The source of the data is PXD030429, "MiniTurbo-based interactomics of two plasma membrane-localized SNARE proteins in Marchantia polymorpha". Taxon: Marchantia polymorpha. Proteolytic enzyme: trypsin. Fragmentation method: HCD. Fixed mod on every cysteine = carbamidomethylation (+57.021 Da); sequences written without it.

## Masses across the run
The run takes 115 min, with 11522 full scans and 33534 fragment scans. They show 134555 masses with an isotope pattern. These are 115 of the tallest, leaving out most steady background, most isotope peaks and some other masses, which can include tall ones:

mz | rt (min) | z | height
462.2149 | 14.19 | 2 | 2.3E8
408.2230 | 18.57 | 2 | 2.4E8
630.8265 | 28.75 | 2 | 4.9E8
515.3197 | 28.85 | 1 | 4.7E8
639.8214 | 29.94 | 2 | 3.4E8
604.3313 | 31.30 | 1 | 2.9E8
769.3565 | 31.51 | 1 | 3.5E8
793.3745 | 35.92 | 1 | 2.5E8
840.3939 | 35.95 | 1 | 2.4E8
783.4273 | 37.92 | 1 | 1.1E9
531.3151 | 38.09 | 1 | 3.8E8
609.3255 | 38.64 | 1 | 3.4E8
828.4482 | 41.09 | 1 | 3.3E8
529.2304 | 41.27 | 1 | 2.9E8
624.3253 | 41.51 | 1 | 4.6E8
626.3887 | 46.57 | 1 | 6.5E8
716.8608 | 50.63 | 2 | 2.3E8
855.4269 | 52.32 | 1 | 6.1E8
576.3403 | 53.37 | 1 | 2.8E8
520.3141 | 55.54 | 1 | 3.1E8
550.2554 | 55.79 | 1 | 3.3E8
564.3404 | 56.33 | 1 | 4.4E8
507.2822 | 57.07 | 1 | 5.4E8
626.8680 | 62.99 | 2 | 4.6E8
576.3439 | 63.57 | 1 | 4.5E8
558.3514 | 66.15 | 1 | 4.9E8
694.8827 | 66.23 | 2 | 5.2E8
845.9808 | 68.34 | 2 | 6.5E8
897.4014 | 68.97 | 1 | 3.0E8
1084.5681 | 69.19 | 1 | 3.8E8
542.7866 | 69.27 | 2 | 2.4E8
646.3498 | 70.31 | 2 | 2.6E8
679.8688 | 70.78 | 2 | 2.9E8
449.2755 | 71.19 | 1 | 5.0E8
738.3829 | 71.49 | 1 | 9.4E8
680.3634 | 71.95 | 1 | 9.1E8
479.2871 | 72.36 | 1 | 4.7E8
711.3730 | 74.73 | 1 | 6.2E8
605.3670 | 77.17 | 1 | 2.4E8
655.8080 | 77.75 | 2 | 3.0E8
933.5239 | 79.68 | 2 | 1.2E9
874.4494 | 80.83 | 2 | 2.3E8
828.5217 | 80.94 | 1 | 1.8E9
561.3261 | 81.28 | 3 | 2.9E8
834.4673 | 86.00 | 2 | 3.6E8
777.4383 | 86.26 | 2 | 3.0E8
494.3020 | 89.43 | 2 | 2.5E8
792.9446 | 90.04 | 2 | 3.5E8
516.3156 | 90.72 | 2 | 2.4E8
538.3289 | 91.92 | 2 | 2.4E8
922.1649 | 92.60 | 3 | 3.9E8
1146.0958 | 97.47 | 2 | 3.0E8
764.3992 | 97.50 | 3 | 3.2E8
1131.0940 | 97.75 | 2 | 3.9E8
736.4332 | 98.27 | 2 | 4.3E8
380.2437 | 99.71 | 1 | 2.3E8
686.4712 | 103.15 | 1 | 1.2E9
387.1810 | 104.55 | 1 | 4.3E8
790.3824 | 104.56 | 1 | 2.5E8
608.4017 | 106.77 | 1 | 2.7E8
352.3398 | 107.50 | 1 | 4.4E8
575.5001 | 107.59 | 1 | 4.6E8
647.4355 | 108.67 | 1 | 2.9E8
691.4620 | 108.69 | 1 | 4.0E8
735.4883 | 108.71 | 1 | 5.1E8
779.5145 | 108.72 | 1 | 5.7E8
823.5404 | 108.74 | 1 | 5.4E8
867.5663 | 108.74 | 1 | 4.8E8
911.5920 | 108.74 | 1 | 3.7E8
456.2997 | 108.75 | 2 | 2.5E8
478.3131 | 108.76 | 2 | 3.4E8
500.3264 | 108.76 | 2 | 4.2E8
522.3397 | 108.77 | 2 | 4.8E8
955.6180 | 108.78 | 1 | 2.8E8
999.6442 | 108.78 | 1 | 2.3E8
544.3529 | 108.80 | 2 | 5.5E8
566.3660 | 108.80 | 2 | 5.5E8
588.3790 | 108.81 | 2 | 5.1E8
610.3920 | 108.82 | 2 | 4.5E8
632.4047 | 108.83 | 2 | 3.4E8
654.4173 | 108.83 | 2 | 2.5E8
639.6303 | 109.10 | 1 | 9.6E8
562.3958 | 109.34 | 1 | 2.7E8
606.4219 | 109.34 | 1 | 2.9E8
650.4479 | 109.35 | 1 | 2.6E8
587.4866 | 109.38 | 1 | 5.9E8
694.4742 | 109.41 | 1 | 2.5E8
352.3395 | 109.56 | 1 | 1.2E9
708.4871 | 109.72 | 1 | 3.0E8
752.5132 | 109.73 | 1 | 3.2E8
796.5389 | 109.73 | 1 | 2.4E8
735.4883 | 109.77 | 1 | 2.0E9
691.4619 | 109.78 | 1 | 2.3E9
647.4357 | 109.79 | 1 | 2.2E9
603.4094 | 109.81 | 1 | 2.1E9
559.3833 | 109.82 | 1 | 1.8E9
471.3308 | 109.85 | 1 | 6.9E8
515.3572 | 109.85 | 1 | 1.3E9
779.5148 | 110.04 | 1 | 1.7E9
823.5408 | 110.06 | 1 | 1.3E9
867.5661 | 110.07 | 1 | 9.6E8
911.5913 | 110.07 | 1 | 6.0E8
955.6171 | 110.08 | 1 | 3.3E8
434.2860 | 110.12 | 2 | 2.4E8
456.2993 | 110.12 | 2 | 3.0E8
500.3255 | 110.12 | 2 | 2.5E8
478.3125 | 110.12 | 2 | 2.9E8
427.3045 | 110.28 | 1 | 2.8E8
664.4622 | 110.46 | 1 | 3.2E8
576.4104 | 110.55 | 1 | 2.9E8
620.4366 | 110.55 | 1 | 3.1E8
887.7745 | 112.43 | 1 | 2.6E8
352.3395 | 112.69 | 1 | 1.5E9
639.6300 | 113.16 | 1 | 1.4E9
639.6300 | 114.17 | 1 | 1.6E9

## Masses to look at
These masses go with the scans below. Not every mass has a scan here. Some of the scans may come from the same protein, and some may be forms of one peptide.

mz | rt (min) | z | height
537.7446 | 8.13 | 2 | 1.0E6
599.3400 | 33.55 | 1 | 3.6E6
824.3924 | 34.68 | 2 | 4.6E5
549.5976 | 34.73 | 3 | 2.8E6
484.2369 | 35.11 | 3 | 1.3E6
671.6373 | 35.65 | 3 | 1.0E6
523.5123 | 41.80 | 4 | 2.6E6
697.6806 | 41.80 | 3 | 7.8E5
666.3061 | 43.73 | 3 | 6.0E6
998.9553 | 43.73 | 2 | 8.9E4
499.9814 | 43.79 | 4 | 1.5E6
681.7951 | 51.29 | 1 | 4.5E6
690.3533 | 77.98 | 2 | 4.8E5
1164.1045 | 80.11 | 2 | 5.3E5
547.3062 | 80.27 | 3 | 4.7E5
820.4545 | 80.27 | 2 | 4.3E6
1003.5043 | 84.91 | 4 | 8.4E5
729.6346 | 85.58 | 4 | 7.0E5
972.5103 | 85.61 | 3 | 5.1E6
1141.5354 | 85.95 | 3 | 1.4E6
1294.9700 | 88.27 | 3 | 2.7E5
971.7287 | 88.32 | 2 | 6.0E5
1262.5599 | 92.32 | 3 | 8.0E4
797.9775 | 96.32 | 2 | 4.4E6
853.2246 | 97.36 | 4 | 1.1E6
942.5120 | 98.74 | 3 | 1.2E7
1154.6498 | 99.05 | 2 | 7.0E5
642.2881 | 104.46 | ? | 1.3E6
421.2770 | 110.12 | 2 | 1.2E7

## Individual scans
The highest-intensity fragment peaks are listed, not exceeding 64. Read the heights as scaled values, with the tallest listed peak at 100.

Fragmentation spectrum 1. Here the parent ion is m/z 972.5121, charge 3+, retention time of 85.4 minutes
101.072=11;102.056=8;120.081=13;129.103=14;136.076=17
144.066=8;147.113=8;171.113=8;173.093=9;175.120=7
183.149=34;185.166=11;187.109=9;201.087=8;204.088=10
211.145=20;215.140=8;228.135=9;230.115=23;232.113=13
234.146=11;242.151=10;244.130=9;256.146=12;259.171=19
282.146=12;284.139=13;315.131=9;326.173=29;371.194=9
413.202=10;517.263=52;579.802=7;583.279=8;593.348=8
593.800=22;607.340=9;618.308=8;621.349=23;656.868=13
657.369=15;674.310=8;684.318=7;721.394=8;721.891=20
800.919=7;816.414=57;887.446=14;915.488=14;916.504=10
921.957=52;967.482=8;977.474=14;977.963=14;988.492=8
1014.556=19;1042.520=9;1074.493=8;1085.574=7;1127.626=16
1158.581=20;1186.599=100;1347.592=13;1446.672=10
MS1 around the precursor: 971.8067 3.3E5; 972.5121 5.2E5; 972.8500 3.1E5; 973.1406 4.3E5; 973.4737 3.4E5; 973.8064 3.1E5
Sequence: CVSIKDLVVLGGAESSLPTTAPTTPGESK at M+1, 90%
Source protein: CBM20 domain-containing protein (Mp_6g15850, A0AAF6BSI0)
Fragment ions: 1186.599 y(12), 816.414 b(7), 517.263 y(5), 621.349 b(12)(2+), 593.800 y(12)(2+), 721.891 b(14)(2+) iso1, 1014.556 b(9), 657.369 b(13)(2+) iso1, 887.446 y(9), 129.103 y(1)-18, 915.488 b(8), 232.113 a(2), 656.868 b(13)(2+), 234.146 y(2), 228.135 int. LGG, 315.131 int. GGAE, 173.093 y(3)-18(2+), 371.194 int. PTTA, 721.394 b(14)(2+), 988.492 y(10), 102.056 imm(E), 618.308 y(6), 147.113 y(1)

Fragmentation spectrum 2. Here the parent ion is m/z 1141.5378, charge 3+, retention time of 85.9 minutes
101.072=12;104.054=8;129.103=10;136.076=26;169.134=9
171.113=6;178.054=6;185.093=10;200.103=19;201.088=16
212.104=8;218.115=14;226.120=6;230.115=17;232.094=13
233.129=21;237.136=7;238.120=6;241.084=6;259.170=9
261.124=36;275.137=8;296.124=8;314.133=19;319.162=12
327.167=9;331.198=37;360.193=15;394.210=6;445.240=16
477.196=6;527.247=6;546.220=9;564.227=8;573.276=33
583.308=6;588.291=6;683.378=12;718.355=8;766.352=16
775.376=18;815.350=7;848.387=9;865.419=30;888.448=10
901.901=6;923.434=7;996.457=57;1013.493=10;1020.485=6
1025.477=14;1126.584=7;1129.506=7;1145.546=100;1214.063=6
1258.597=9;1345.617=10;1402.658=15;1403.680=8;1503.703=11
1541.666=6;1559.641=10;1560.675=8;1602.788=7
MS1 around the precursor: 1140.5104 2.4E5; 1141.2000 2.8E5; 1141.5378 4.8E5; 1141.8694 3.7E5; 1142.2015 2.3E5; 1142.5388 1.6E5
Sequence: VHQTEGNVMPTDYSPYVTGSLPCLGSWNPSK at M+1, 90%
Source protein: CBM20 domain-containing protein (Mp_6g15850, A0AAF6BSI0)
Fragment ions: 1145.546 y(10), 996.457 b(9), 331.198 y(3), 261.124 int. PY, 573.276 y(10)(2+), 865.419 b(8), 136.076 imm(Y), 233.129 int. PY-28, 314.133 int. PTD, 775.376 y(7), 230.115 int. QT, 766.352 b(7), 445.240 y(4), 360.193 int. PYV, 1402.658 y(13), 101.072 imm(Q), 888.448 y(8), 129.103 y(1)-18, 185.093 int. SP, 848.387 b(8)-17, 212.104 int. NP, 104.054 imm(M), 564.227 int. PTDYS, 718.355 y(6), 296.124 int. PTD-18, 237.136 b(2), 923.434 y(17)-17(2+), 1602.788 y(15), 171.113 int. LG, 901.901 b(16)-17(2+), 477.196 int. PTDY, 1541.666 b(14)-18

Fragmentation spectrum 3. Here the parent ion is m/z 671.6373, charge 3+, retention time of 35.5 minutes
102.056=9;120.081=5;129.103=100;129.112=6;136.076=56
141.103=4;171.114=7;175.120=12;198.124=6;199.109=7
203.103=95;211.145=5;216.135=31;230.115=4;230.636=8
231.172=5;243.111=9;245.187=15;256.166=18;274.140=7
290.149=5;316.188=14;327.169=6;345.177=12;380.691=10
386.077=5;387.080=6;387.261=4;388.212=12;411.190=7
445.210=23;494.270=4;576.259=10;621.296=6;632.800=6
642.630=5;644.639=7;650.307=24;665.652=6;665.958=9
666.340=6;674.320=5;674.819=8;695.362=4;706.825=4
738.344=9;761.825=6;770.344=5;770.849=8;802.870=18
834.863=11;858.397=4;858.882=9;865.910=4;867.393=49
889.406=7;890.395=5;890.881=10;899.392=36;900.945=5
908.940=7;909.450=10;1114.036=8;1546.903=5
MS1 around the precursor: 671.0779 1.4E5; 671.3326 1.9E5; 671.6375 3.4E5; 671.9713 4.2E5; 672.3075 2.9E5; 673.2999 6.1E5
Sequence: SKEEQM(+15.99)LFDENGERER, 99%
Source protein: CBM20 domain-containing protein (Mp_6g15850, A0AAF6BSI0)
Fragment ions: 867.393 y(14)-64(2+), 899.392 y(14)(2+), 216.135 b(2), 650.307 p-64(3+), 445.210 y(7)(2+), 802.870 y(13)-64(2+), 345.177 b(3), 175.120 y(1), 834.863 y(13)(2+), 890.881 y(14)-17(2+), 576.259 y(9)(2+), 380.691 y(6)(2+), 738.344 y(12)-64(2+), 102.056 imm(E), 665.958 p-17(3+), 230.636 y(3)(2+), 770.849 y(12)(2+) iso1, 199.109 b(2)-17, 889.406 y(7), 198.124 b(2)-18, 632.800 y(10)(2+), 129.112 imm(R), 327.169 b(3)-18, 890.395 y(14)-18(2+), 770.344 y(12)(2+), 120.081 imm(F), 642.630 y(15)(3+)

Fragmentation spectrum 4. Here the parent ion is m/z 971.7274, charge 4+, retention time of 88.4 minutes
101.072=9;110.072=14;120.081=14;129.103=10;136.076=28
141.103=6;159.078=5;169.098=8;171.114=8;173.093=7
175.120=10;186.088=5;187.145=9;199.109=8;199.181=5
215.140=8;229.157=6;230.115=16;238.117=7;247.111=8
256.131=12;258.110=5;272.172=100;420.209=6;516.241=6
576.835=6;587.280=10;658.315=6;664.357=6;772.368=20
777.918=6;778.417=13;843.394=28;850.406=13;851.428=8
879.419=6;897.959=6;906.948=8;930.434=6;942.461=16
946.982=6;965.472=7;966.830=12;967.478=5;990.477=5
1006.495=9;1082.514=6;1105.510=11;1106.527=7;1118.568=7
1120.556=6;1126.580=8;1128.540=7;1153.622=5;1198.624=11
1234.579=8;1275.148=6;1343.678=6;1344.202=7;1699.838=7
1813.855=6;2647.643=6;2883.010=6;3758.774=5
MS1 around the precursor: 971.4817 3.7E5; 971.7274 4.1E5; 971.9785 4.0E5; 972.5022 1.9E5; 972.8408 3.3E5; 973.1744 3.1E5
Sequence: LTGSQALELDLEHYEIPTPASGPTGAQYVANAAEDPR at M+2, 75% or LTGSQALELDLEHYEIPTPASGPTGAQ(+0.98)YVANAAEDPR at M+1, 15%
A deamidated peptide is hard to tell from a heavier isotope of the unmodified one.
Source protein: CBM20 domain-containing protein (Mp_6g15850, A0AAF6BSI0)
Fragment ions under the best match: 272.172 y(2), 136.076 imm(Y), 843.394 y(8), 772.368 y(7), 230.115 int. TGA, 942.461 y(9), 110.072 imm(H), 850.406 b(15)(2+), 256.131 int. PAS, 1105.510 y(10), 175.120 y(1), 587.280 y(5), 101.072 imm(Q), 187.145 a(2), 906.948 b(16)(2+), 171.114 int. VA, 215.140 b(2), 199.109 int. PT, 169.098 int. PA, 238.117 int. PAS-18, 1699.838 b(15), 897.959 b(16)-18(2+), 516.241 y(4), 879.419 y(18)-17(2+), 658.315 y(6), 141.103 int. PA-28, 946.982 b(17)-17(2+), 186.088 int. AN, 990.477 y(28)(3+), 159.078 int. TG

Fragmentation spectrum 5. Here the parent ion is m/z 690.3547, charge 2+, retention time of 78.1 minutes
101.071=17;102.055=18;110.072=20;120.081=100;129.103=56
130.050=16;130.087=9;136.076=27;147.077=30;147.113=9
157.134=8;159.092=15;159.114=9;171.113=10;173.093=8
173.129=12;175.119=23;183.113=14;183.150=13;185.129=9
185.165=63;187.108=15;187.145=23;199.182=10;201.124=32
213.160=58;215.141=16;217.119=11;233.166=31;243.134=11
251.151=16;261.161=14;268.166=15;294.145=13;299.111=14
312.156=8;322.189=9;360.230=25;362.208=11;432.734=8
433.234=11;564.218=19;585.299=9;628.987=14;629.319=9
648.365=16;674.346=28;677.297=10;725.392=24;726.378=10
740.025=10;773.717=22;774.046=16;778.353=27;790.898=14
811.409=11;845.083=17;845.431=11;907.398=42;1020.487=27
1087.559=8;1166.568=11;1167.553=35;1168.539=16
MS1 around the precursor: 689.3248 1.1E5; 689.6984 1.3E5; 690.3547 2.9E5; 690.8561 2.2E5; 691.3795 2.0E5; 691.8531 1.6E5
Sequence: VIFLETICNDR, 99%
Source protein: CBM20 domain-containing protein (Mp_6g15850, A0AAF6BSI0)
Fragment ions: 120.081 imm(F), 185.165 a(2), 213.160 b(2), 907.398 y(7), 1167.553 y(9), 1020.487 y(8), 778.353 y(6), 360.230 b(3), 175.119 y(1), 564.218 y(4), 102.055 imm(E), 677.297 y(5)

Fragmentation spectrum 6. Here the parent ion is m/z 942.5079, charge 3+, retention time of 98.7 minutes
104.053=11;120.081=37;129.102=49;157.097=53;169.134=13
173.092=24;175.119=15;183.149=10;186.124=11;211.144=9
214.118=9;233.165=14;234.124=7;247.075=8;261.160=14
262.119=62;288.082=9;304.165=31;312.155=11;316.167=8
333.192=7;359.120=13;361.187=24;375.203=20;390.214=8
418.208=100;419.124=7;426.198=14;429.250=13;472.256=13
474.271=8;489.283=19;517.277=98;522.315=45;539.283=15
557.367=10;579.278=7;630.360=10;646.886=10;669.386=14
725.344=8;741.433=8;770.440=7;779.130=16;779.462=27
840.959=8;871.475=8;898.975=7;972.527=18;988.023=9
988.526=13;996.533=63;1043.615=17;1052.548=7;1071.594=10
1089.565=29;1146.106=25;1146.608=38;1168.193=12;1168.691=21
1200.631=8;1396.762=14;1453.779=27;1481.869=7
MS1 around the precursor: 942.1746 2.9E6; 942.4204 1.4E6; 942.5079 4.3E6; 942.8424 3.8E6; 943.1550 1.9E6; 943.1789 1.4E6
Sequence: MDGDAPPIASFKLPILDPLEFPVTIK at M+1, 65% or something else, 35%
Source protein: CBM20 domain-containing protein (Mp_6g15850, A0AAF6BSI0), if the peptide is right
Fragment ions: 996.533 b(19)(2+), 129.102 y(1)-18, 522.315 y(9)(2+), 120.081 imm(F), 1168.691 y(21)(2+) iso1, 1043.615 y(9), 988.526 b(19)-17(2+) iso1, 1168.193 y(21)(2+), 104.053 imm(M), 557.367 y(5), 988.023 b(19)-17(2+), 247.075 b(2), 741.433 y(13)(2+), 419.124 b(4), 1481.869 y(13), 1052.548 b(20)-17(2+)

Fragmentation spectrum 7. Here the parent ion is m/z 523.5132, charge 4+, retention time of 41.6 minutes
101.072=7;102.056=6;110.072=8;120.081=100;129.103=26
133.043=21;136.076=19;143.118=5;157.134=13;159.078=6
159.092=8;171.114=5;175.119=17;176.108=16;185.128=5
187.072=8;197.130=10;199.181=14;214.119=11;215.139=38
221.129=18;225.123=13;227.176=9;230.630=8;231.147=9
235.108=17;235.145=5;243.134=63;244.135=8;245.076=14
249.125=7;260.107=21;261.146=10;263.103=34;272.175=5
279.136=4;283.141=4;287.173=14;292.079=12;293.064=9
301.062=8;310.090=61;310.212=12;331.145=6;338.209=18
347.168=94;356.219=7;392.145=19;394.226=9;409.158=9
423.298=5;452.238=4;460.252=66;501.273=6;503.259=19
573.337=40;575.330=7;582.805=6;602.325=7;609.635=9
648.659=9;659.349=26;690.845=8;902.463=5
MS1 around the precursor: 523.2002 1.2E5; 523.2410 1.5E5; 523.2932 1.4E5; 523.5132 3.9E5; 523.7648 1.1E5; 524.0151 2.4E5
Sequence: FTQDHQGIYVDKGVGSSPR, 99%
Source protein: CBM20 domain-containing protein (Mp_6g15850, A0AAF6BSI0)
Fragment ions: 120.081 imm(F), 659.349 y(7), 503.259 y(5), 136.076 imm(Y), 221.129 a(2), 175.119 y(1), 214.119 int. GVG, 648.659 y(18)(3+), 394.226 y(8)(2+), 110.072 imm(H), 249.125 b(2), 602.325 y(6), 101.072 imm(Q), 501.273 y(10)(2+), 582.805 y(11)(2+), 902.463 y(9), 272.175 y(2)

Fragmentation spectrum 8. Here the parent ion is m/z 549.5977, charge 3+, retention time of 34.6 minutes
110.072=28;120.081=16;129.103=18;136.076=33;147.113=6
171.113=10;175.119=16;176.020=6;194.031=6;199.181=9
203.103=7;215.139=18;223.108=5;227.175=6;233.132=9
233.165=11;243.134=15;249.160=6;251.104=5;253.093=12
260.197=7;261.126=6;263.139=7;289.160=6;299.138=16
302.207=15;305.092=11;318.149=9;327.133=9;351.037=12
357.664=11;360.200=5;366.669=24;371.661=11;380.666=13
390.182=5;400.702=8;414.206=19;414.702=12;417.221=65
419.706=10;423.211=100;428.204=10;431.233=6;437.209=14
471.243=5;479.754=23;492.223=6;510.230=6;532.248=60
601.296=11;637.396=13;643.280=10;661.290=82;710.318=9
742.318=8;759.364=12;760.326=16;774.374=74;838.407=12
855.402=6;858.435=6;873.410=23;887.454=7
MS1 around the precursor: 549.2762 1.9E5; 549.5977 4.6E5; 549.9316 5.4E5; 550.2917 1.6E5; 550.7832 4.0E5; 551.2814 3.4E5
Sequence: HDKESYILEDGANR, 99%
Source protein: CBM20 domain-containing protein (Mp_6g15850, A0AAF6BSI0)
Fragment ions: 661.290 y(6), 774.374 y(7), 417.221 y(4), 532.248 y(5), 136.076 imm(Y), 110.072 imm(H), 873.410 b(7), 215.139 int. LE-28, 299.138 b(5)(2+), 760.326 b(6), 175.119 y(1), 243.134 int. LE, 437.209 b(7)(2+), 380.666 b(6)(2+), 253.093 b(2), 371.661 b(6)-18(2+), 643.280 y(6)-18, 428.204 b(7)-18(2+), 199.181 int. IL-28, 742.318 b(6)-18, 887.454 y(8), 510.230 b(4), 492.223 b(4)-18, 855.402 b(7)-18, 289.160 y(2), 227.175 int. IL, 223.108 int. SY-28, 251.104 int. SY, 471.243 int. ILED, 360.200 y(3)

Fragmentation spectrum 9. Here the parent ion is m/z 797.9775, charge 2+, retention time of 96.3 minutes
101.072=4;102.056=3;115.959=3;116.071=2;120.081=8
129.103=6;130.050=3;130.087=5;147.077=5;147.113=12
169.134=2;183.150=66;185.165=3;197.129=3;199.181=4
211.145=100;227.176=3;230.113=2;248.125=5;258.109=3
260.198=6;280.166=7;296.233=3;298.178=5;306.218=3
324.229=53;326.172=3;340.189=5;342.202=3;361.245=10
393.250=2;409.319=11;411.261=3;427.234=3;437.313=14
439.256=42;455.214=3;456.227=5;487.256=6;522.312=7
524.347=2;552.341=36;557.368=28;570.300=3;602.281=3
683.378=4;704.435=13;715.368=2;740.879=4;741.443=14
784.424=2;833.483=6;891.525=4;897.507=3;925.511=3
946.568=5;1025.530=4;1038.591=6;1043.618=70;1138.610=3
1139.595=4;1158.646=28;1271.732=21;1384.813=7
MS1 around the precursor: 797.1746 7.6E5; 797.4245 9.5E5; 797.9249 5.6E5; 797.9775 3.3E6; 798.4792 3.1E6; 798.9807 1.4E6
Sequence: LPILDPLEFPVTIK, 99%
Source protein: CBM20 domain-containing protein (Mp_6g15850, A0AAF6BSI0)
Fragment ions: 211.145 b(2), 1043.618 y(9), 183.150 a(2), 324.229 b(3), 439.256 int. PILD, 552.341 b(5), 1158.646 y(10), 557.368 y(5), 1271.732 y(11), 741.443 y(13)(2+), 437.313 b(4), 704.435 y(6), 147.113 y(1), 409.319 a(4), 361.245 y(3), 120.081 imm(F), 522.312 y(9)(2+), 1384.813 y(12), 280.166 int. PVT-18, 487.256 int. PLEF, 129.103 y(1)-18, 1038.591 b(9), 833.483 y(7), 260.198 y(2), 340.189 int. PLE, 298.178 int. PVT, 130.087 y(1)-17, 946.568 y(8), 891.525 b(8), 199.181 int. IL-28, 683.378 int. PLEFPV, 306.218 b(3)-18, 342.202 int. ILD, 326.172 int. LDP, 296.233 a(3), 227.176 int. IL, 102.056 imm(E), 455.214 int. DPLE, 411.261 int. PVTI, 197.129 int. PV, 169.134 int. PV-28, 524.347 a(5)

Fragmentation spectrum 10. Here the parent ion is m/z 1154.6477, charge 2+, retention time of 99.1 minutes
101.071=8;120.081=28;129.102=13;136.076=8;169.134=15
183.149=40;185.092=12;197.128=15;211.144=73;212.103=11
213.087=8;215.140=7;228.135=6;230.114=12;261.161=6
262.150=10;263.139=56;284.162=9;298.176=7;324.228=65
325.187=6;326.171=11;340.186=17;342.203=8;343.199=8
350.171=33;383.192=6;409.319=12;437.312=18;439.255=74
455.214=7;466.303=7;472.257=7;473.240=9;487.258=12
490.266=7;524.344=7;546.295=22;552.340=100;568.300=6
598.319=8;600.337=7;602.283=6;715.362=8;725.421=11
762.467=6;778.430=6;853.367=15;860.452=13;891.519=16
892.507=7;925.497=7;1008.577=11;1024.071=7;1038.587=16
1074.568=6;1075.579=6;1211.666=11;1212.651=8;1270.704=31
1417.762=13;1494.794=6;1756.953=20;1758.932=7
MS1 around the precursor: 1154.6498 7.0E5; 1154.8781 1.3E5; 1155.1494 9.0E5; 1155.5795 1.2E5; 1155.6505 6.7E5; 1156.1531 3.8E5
Compared with scan 9, the neutral mass is about 713.34 Da heavier. Shared peaks include scan 9's b(2), b(3), b(4), b(5), b(8) and b(9). Moved by the same mass: that scan's y(1) to 860.452 (y(8) here), y(5) to 1270.704 (y(12) here), y(6) to 1417.762 (y(13) here), y(9) to 1756.953 (y(16) here).
Sequence: LPILDPLEFPVTIKADPVSPF, 99%
Source protein: CBM20 domain-containing protein (Mp_6g15850, A0AAF6BSI0)
Fragment ions: 552.340 b(5), 439.255 int. PILD, 211.144 b(2), 324.228 b(3), 263.139 y(2), 183.149 a(2), 350.171 y(3), 1270.704 y(12), 120.081 imm(F), 546.295 y(5), 1756.953 y(16), 437.312 b(4), 340.186 int. PLE, 1038.587 b(9), 891.519 b(8), 197.128 int. PV, 169.134 int. PV-28, 1417.762 y(13), 860.452 y(8), 487.258 int. PLEF, 409.319 a(4), 185.092 int. SP, 326.171 int. LDP, 284.162 int. PVS, 473.240 int. EFPV, 342.203 int. ILD, 213.087 int. DP, 455.214 int. DPLE, 524.344 a(5), 298.176 int. PVT, 215.140 int. TI, 383.192 int. ADPV

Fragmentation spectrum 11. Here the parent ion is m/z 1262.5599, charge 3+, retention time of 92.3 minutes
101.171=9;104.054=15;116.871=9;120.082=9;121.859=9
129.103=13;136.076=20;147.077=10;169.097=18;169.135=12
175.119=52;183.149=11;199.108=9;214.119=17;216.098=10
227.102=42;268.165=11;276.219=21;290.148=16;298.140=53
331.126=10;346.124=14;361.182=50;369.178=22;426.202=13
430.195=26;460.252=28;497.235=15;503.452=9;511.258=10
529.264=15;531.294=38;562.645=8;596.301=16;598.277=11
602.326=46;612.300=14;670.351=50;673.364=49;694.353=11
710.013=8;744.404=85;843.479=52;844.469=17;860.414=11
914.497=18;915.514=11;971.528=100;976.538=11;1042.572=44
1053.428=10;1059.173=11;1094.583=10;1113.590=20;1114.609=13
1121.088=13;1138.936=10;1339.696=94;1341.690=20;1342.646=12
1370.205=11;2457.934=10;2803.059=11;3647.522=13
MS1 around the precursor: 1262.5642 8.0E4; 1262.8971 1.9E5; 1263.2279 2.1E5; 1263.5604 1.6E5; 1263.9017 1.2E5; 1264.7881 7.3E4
Sequence: VNTDVSLMDGDTYLDSDETEDMPEAAGAVAAAAVADR, 99%
Source protein: CBM20 domain-containing protein (Mp_6g15850, A0AAF6BSI0)
Fragment ions: 971.528 y(11), 1339.696 y(15), 744.404 y(8), 298.140 b(3)-17, 175.119 y(1), 843.479 y(9), 670.351 y(15)(2+), 361.182 y(3), 673.364 y(7), 602.326 y(6), 1042.572 y(12), 227.102 int. PE, 531.294 y(5), 460.252 y(4), 430.195 b(4), 369.178 int. PEAA, 136.076 imm(Y), 1113.590 y(13), 914.497 y(10), 214.119 b(2), 290.148 y(2), 104.054 imm(M), 497.235 int. PEAAGA, 529.264 b(5), 346.124 int. DET, 426.202 int. PEAAG, 598.277 b(6)-18, 860.414 b(8), 216.098 int. NT, 511.258 b(5)-18, 331.126 int. NTD, 199.108 int. PE-28

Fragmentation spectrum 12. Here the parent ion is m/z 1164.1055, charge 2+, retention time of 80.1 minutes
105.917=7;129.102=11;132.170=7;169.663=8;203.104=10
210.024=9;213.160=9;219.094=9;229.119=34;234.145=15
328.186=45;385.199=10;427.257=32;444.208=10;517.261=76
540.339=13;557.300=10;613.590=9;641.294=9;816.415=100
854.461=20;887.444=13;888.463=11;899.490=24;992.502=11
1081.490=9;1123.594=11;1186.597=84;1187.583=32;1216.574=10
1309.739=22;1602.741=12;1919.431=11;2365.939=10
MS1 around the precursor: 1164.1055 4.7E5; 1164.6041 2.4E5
Sequence: DLVVLGGAESSLPTTAPTTPGESK, 90%
Source protein: CBM20 domain-containing protein (Mp_6g15850, A0AAF6BSI0)
Fragment ions: 816.415 y(8), 1186.597 y(12), 517.261 y(5), 328.186 b(3), 229.119 b(2), 427.257 b(4), 854.461 b(9), 234.145 y(2), 540.339 b(5), 887.444 y(9), 1123.594 b(12)-18, 129.102 y(1)-18, 203.104 int. TT, 213.160 int. LV

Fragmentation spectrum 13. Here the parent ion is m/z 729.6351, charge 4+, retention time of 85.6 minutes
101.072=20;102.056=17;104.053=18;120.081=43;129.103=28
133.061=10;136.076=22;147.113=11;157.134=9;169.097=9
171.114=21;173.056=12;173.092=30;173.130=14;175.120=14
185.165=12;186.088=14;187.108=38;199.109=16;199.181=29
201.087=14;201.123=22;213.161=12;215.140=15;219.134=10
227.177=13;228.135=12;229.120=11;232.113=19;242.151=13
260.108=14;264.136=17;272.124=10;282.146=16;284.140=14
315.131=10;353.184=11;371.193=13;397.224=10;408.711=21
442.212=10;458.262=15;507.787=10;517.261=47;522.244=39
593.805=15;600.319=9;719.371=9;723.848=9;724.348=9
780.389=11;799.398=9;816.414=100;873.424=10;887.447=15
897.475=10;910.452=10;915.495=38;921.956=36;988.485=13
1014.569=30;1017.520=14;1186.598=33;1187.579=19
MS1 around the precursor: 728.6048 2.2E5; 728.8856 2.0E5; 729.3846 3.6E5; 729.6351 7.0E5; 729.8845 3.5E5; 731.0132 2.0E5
Sequence: CVSIKDLVVLGGAESSLPTTAPTTPGESK at M+1, 90%
Source protein: CBM20 domain-containing protein (Mp_6g15850, A0AAF6BSI0)
Fragment ions: 816.414 b(7), 517.261 y(5), 915.495 b(8), 1186.598 y(12), 1014.569 b(9), 173.092 y(3)-18(2+), 129.103 y(1)-18, 408.711 b(7)(2+), 232.113 a(2), 102.056 imm(E), 593.805 y(12)(2+), 887.447 y(9), 260.108 b(2), 186.088 int. GGA, 371.193 int. PTTA, 988.485 y(10), 228.135 int. LGG, 147.113 y(1), 315.131 int. GGAE, 442.212 b(4)-18, 897.475 b(8)-18, 507.787 b(9)(2+), 799.398 b(7)-17

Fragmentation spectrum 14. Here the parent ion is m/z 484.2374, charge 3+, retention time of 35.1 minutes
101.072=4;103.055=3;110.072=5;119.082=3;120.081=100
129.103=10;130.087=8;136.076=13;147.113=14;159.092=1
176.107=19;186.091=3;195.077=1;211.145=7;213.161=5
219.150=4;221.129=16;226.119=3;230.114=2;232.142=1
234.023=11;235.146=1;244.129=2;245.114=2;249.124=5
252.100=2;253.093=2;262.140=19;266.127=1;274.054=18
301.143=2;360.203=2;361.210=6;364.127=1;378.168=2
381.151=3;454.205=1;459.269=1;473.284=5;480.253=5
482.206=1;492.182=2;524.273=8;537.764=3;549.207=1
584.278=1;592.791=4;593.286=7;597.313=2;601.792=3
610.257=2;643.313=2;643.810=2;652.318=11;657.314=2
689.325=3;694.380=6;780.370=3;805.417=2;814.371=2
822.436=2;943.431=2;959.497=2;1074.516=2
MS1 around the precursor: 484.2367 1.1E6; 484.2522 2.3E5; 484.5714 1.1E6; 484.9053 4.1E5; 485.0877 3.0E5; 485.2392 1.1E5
Sequence: FTQDHQGIYVDK, 99%
Source protein: CBM20 domain-containing protein (Mp_6g15850, A0AAF6BSI0)
Fragment ions: 120.081 imm(F), 262.140 y(2), 221.129 a(2), 147.113 y(1), 136.076 imm(Y), 652.318 y(11)(2+), 129.103 y(1)-18, 130.087 y(1)-17, 524.273 y(4), 593.286 y(10)-17(2+), 361.210 y(3), 694.380 y(6), 480.253 y(8)(2+), 110.072 imm(H), 249.124 b(2), 101.072 imm(Q), 592.791 y(10)-18(2+), 537.764 y(9)(2+), 381.151 int. QDH, 601.792 y(10)(2+), 244.129 y(2)-18, 822.436 y(7), 253.093 int. DH, 805.417 y(7)-17, 230.114 int. TQ, 643.810 y(11)-17(2+), 378.168 int. YVD, 643.313 y(11)-18(2+), 959.497 y(8), 1074.516 y(9), 245.114 y(2)-17, 266.127 int. HQ

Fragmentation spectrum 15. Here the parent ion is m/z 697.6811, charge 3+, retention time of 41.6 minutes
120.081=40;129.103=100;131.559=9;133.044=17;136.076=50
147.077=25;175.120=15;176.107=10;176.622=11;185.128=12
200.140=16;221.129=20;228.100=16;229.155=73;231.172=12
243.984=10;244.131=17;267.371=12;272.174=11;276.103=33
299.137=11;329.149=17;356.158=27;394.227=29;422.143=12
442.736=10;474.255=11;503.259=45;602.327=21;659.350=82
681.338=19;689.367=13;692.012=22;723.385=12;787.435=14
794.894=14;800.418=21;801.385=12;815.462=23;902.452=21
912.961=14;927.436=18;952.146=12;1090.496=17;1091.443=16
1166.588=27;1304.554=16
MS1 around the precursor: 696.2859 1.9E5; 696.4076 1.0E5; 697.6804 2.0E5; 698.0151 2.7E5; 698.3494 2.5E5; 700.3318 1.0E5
The same neutral mass as scan 7, at another charge and at about the same time. Recurring here: scan 7's y(1), y(2), y(5), y(6), y(7) and y(8)(2+).
Sequence: FTQDHQGIYVDKGVGSSPR, 99%
Source protein: CBM20 domain-containing protein (Mp_6g15850, A0AAF6BSI0)
Fragment ions: 659.350 y(7), 136.076 imm(Y), 503.259 y(5), 120.081 imm(F), 394.227 y(8)(2+), 692.012 p-17(3+), 602.327 y(6), 800.418 y(15)(2+), 221.129 a(2), 927.436 b(8), 1090.496 b(9), 329.149 int. GSSP, 244.131 int. DK, 175.120 y(1), 787.435 y(8), 794.894 b(14)(2+), 912.961 y(17)-18(2+), 272.174 y(2), 442.736 y(9)-18(2+)

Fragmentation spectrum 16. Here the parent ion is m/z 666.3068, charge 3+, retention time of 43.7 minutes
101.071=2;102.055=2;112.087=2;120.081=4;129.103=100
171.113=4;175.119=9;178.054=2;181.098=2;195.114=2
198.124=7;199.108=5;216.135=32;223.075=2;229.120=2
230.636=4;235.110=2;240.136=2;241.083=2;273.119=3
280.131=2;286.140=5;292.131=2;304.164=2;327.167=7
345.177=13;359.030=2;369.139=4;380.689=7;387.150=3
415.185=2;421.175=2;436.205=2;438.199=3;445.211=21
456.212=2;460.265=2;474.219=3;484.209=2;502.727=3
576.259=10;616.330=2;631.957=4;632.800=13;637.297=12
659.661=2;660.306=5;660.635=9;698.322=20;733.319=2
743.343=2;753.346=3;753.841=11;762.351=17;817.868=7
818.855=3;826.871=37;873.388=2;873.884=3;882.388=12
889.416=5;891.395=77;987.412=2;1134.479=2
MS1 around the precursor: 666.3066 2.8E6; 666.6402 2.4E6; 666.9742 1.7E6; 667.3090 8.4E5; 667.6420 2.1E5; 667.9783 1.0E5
Compared with scan 3, this peptide measures about 15.99 Da lighter. Recurring here: scan 3's b(3), y(1), y(3)(2+), y(6)(2+), y(7), y(7)(2+), y(9)(2+) and y(10)(2+). Moved by the same mass, divided by the ion's charge: that scan's y(12)(2+) to 762.351, y(13)(2+) to 826.871, y(14)(2+) to 891.395, y(15)(3+) to 637.297.
Sequence: SKEEQMLFDENGERER, 99%
Source protein: CBM20 domain-containing protein (Mp_6g15850, A0AAF6BSI0)
Fragment ions: 891.395 y(14)(2+), 826.871 y(13)(2+), 216.135 b(2), 445.211 y(7)(2+), 698.322 y(11)(2+), 762.351 y(12)(2+), 632.800 y(10)(2+), 345.177 b(3), 882.388 y(14)-18(2+), 637.297 y(15)(3+), 753.841 y(12)-17(2+), 576.259 y(9)(2+), 175.119 y(1), 660.635 p-17(3+), 327.167 b(3)-18, 380.689 y(6)(2+), 817.868 y(13)-18(2+), 198.124 b(2)-18, 889.416 y(7), 199.108 b(2)-17, 660.306 p-18(3+), 369.139 int. EEQ-18, 230.636 y(3)(2+), 120.081 imm(F), 502.727 y(8)(2+), 474.219 b(4), 387.150 int. EEQ, 753.346 y(12)-18(2+), 102.055 imm(E), 112.087 imm(R-17), 101.071 imm(Q), 987.412 y(8)-17, 1134.479 y(9)-17, 460.265 y(3), 304.164 y(2), 456.212 b(4)-18, 733.319 b(6), 743.343 y(6)-17, 436.205 y(7)-18(2+)

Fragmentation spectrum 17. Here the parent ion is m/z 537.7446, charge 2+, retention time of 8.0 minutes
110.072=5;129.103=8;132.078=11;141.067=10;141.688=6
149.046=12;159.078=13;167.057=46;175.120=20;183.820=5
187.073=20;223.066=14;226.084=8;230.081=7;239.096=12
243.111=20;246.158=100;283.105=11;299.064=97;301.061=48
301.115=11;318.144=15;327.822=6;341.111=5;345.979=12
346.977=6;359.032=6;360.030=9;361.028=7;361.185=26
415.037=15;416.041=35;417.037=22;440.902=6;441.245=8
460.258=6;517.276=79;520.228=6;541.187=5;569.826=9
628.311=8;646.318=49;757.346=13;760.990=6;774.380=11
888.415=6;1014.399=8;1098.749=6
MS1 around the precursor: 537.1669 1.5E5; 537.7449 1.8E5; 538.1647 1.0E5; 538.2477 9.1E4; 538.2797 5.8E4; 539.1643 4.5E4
Sequence: ADNQEGVDAR, 99%
Source protein: CBM20 domain-containing protein (Mp_6g15850, A0AAF6BSI0)
Fragment ions: 246.158 y(2), 517.276 y(5), 646.318 y(6), 361.185 y(3), 187.073 b(2), 243.111 int. NQ, 175.120 y(1), 159.078 a(2), 757.346 y(7)-17, 301.115 b(3), 774.380 y(7), 283.105 b(3)-18, 628.311 y(6)-18, 230.081 int. DN, 888.415 y(8), 460.258 y(4), 541.187 b(5)-17

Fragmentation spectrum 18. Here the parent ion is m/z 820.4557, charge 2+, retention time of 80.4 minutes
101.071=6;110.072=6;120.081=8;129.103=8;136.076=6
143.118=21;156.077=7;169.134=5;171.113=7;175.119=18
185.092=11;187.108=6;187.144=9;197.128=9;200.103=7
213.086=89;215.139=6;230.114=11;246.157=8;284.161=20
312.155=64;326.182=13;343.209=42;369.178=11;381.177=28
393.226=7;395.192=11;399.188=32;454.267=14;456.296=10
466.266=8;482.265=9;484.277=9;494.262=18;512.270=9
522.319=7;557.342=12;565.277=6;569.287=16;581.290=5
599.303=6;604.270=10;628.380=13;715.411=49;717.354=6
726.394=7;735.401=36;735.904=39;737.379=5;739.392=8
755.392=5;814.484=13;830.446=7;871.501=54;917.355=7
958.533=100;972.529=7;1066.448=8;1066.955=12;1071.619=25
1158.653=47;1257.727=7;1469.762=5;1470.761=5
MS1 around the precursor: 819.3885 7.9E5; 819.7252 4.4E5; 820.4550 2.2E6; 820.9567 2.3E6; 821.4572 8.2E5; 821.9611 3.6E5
Sequence: GIPDVSISGVSATLPAR, 99%
Source protein: CBM20 domain-containing protein (Mp_6g15850, A0AAF6BSI0)
Fragment ions: 958.533 y(10), 213.086 int. PD, 312.155 int. PDV, 871.501 y(9), 715.411 y(7), 1158.653 y(12), 343.209 y(3), 735.904 y(15)(2+) iso1, 735.401 y(15)(2+), 399.188 int. PDVS, 1071.619 y(11), 143.118 a(2), 175.119 y(1), 454.267 a(5), 814.484 y(8), 628.380 y(6), 326.182 y(3)-17, 557.342 y(5), 185.092 int. PD-28, 456.296 y(4), 512.270 int. PDVSI, 187.144 int. TL-28, 197.128 int. TL-18, 482.265 b(5), 246.157 y(2), 1257.727 y(13), 726.394 y(15)-18(2+), 171.113 b(2), 215.139 int. TL, 599.303 int. PDVSIS, 187.108 int. VS

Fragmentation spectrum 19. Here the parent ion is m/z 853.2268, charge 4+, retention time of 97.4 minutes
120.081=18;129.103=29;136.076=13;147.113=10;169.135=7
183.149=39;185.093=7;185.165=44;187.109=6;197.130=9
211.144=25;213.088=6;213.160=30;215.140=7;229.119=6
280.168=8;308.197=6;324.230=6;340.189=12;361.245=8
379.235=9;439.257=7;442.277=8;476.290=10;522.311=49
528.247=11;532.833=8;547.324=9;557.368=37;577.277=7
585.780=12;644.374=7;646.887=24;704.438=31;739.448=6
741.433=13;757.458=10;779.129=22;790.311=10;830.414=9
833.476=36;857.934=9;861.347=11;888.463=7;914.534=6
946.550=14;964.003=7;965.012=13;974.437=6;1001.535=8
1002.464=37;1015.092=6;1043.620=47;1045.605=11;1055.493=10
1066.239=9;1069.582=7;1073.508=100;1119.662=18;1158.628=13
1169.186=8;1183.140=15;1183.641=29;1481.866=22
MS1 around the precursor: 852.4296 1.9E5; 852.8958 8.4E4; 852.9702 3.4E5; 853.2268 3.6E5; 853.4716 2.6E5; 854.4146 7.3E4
Sequence: VLTGGRMDGDAPPIASFKLPILDPLEFPVTIK at M+2, 90%
Source protein: CBM20 domain-containing protein (Mp_6g15850, A0AAF6BSI0)
Fragment ions: 1073.508 b(11), 522.311 y(9)(2+), 1043.620 y(9), 185.165 a(2), 183.149 int. PI-28, 557.368 y(5), 1002.464 b(10), 833.476 y(7), 704.438 y(6), 213.160 b(2), 129.103 y(1)-18, 1183.641 b(23)(2+) iso1, 211.144 int. PI, 779.129 y(21)(3+), 1481.866 y(13), 120.081 imm(F), 1119.662 y(20)(2+), 1183.140 b(23)(2+), 946.550 y(8), 741.433 y(13)(2+), 1158.628 y(10), 585.780 b(12)(2+), 340.189 int. PLE, 528.247 b(11)-18(2+), 476.290 int. SFKL, 147.113 y(1), 1055.493 b(11)-18, 830.414 b(8), 197.130 int. PV, 379.235 int. APPI, 361.245 y(3), 964.003 b(19)(2+), 215.140 int. LT, 169.135 int. PV-28, 577.277 b(12)-17(2+), 439.257 int. PILD, 185.093 int. DP-28, 644.374 int. PIASFK, 324.230 int. LPI, 213.088 int. DP, 229.119 int. LD, 308.197 int. PPI

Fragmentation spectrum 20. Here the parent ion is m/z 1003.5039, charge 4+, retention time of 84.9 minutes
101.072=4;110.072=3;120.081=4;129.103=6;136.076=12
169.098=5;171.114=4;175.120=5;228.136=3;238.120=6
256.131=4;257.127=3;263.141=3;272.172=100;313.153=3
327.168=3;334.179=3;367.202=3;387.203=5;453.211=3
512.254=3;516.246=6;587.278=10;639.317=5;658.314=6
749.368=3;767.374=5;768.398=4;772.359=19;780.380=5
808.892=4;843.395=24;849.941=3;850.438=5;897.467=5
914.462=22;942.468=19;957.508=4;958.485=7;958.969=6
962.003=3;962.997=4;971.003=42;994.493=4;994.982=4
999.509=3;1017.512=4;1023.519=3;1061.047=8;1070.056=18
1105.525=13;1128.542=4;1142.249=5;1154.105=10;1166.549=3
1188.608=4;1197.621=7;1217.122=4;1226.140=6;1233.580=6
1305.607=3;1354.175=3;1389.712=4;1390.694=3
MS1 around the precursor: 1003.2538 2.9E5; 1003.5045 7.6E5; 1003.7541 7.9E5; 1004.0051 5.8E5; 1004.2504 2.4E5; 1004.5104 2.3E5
Sequence: KLTGSQALELDLEHYEIPTPASGPTGAQYVANAAEDPR at M+1, 99%
Source protein: CBM20 domain-containing protein (Mp_6g15850, A0AAF6BSI0)
Fragment ions: 272.172 y(2), 971.003 b(17)(2+), 843.395 y(8), 914.462 b(16)(2+), 772.359 y(7), 942.468 y(9), 1070.056 b(19)(2+), 1105.525 y(10), 136.076 imm(Y), 587.278 y(5), 1154.105 b(21)(2+), 1061.047 b(19)-18(2+), 1197.621 b(22)(2+), 658.314 y(6), 1226.140 b(23)(2+), 1233.580 y(11), 238.120 int. PAS-18, 516.246 y(4), 850.438 b(15)(2+) iso1, 169.098 int. PA, 387.203 y(3), 175.120 y(1), 780.380 y(15)(2+), 171.114 int. VA, 768.398 b(14)(2+), 256.131 int. PAS, 101.072 imm(Q), 1188.608 b(22)-18(2+), 1217.122 b(23)-18(2+), 808.892 y(16)(2+), 257.127 int. GAQ, 849.941 b(15)(2+), 1023.519 b(29)(3+), 263.141 int. YV, 313.153 int. PASG, 334.179 int. YVA, 110.072 imm(H), 327.168 int. PTGA, 367.202 int. PTPA, 962.003 b(17)-18(2+)

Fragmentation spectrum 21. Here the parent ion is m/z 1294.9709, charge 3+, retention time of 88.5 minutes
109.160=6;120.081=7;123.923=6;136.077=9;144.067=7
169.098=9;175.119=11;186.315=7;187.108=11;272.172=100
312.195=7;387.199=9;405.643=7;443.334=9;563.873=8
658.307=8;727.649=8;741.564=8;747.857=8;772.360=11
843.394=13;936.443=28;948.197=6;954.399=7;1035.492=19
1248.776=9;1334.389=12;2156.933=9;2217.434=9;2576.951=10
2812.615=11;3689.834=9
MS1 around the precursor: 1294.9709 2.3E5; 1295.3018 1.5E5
Sequence: LTGSQALELDLEHYEIPTPASGPTGAQYVANAAEDPR at M+1, 60% or something else, 40%
Source protein: CBM20 domain-containing protein (Mp_6g15850, A0AAF6BSI0), if the peptide is right
Fragment ions: 272.172 y(2), 936.443 y(19)(2+), 1035.492 y(21)(2+), 843.394 y(8), 772.360 y(7), 175.119 y(1), 169.098 int. PA, 136.077 imm(Y), 387.199 y(3), 658.307 y(6)

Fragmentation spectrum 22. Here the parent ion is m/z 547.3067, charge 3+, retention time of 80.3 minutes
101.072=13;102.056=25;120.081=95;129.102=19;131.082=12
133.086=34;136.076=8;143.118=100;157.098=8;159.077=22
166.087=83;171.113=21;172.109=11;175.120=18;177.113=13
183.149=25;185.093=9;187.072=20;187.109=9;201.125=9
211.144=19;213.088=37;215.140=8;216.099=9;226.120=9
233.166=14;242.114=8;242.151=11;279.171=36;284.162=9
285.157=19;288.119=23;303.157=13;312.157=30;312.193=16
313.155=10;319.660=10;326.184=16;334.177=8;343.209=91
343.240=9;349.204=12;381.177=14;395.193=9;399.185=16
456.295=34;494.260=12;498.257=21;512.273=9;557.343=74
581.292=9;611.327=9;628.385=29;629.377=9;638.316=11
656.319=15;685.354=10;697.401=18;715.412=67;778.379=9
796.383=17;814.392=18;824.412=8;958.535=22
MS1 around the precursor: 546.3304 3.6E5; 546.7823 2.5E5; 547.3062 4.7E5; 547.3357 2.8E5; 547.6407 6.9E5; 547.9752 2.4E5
Same neutral mass as scan 18, in a different charge state and at about the same time. The peaks in common include scan 18's b(2), y(1), y(3), y(4), y(5), y(6), y(7) and y(10).
Sequence: GIPDVSISGVSATLPAR, 99%
Source protein: CBM20 domain-containing protein (Mp_6g15850, A0AAF6BSI0)
Fragment ions: 143.118 a(2), 343.209 y(3), 557.343 y(5), 715.412 y(7), 279.171 y(5)(2+), 456.295 y(4), 312.157 int. PDV, 628.385 y(6), 958.535 y(10), 171.113 b(2), 697.401 y(7)-18, 175.120 y(1), 326.184 y(3)-17, 312.193 int. TLP, 349.204 y(7)-18(2+), 172.109 y(3)(2+), 512.273 int. PDVSI

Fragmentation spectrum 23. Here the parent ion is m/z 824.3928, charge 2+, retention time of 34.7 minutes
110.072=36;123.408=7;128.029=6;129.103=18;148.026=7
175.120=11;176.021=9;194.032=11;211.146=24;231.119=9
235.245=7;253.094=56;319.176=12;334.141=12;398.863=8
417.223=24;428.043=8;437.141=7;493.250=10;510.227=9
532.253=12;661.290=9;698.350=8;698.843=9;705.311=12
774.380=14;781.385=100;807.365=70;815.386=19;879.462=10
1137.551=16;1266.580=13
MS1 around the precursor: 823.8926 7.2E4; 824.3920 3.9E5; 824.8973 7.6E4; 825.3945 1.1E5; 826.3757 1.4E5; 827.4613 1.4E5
Sequence: HDKESYILEDGANR at M+1, 99%
Source protein: CBM20 domain-containing protein (Mp_6g15850, A0AAF6BSI0)
Fragment ions: 253.094 b(2), 110.072 imm(H), 417.223 y(4), 815.386 p-17(2+), 1137.551 y(10), 774.380 y(7), 1266.580 y(11), 532.253 y(5), 175.120 y(1), 510.227 b(4), 661.290 y(6)

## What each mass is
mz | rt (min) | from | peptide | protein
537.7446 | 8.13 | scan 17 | ADNQEGVDAR | CBM20 domain-containing protein (A0AAF6BSI0)
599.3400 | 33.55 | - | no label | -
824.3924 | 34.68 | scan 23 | HDKESYILEDGANR at M+1 | CBM20 domain-containing protein (A0AAF6BSI0)
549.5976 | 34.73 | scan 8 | HDKESYILEDGANR | CBM20 domain-containing protein (A0AAF6BSI0)
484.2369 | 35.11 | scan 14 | FTQDHQGIYVDK | CBM20 domain-containing protein (A0AAF6BSI0)
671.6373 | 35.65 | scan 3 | SKEEQM(+15.99)LFDENGERER | CBM20 domain-containing protein (A0AAF6BSI0)
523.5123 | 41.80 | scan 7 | FTQDHQGIYVDKGVGSSPR | CBM20 domain-containing protein (A0AAF6BSI0)
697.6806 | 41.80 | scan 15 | FTQDHQGIYVDKGVGSSPR | CBM20 domain-containing protein (A0AAF6BSI0)
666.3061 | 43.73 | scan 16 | SKEEQMLFDENGERER | CBM20 domain-containing protein (A0AAF6BSI0)
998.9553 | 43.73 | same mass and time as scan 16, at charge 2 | SKEEQMLFDENGERER | CBM20 domain-containing protein (A0AAF6BSI0)
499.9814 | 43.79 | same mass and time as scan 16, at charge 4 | SKEEQMLFDENGERER | CBM20 domain-containing protein (A0AAF6BSI0)
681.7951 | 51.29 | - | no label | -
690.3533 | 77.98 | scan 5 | VIFLETICNDR | CBM20 domain-containing protein (A0AAF6BSI0)
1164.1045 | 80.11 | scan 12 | DLVVLGGAESSLPTTAPTTPGESK | CBM20 domain-containing protein (A0AAF6BSI0)
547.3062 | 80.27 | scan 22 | GIPDVSISGVSATLPAR | CBM20 domain-containing protein (A0AAF6BSI0)
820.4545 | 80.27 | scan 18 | GIPDVSISGVSATLPAR | CBM20 domain-containing protein (A0AAF6BSI0)
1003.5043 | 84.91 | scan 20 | KLTGSQALELDLEHYEIPTPASGPTGAQYVANAAEDPR at M+1 | CBM20 domain-containing protein (A0AAF6BSI0)
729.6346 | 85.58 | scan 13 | CVSIKDLVVLGGAESSLPTTAPTTPGESK at M+1 | CBM20 domain-containing protein (A0AAF6BSI0)
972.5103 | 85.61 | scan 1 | CVSIKDLVVLGGAESSLPTTAPTTPGESK at M+1 | CBM20 domain-containing protein (A0AAF6BSI0)
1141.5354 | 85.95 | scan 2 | VHQTEGNVMPTDYSPYVTGSLPCLGSWNPSK at M+1 | CBM20 domain-containing protein (A0AAF6BSI0)
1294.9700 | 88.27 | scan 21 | LTGSQALELDLEHYEIPTPASGPTGAQYVANAAEDPR at M+1 (uncertain) | CBM20 domain-containing protein (A0AAF6BSI0), if the peptide is right
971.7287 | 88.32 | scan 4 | LTGSQALELDLEHYEIPTPASGPTGAQYVANAAEDPR at M+2 (uncertain) | CBM20 domain-containing protein (A0AAF6BSI0)
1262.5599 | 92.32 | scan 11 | VNTDVSLMDGDTYLDSDETEDMPEAAGAVAAAAVADR | CBM20 domain-containing protein (A0AAF6BSI0)
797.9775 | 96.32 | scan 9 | LPILDPLEFPVTIK | CBM20 domain-containing protein (A0AAF6BSI0)
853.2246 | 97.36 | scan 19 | VLTGGRMDGDAPPIASFKLPILDPLEFPVTIK at M+2 | CBM20 domain-containing protein (A0AAF6BSI0)
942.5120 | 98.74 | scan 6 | MDGDAPPIASFKLPILDPLEFPVTIK at M+1 (uncertain) | CBM20 domain-containing protein (A0AAF6BSI0), if the peptide is right
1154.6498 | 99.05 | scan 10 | LPILDPLEFPVTIKADPVSPF | CBM20 domain-containing protein (A0AAF6BSI0)
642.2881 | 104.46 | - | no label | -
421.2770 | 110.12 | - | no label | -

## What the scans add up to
- Scans 1, 2, 3, 4, 5, 7, 8, 9, 10, 11, 12, 13, 14, 15, 16, 17, 18, 19, 20, 22 and 23: 16 peptides of CBM20 domain-containing protein (Mp_6g15850, A0AAF6BSI0). These scans cover residues 6-21, 33-63, 98-150, 172-226, 260-288, 299-317, 321-357, 421-430 and 477-487 of its 768 residues. Scans 6 and 21 may belong here too.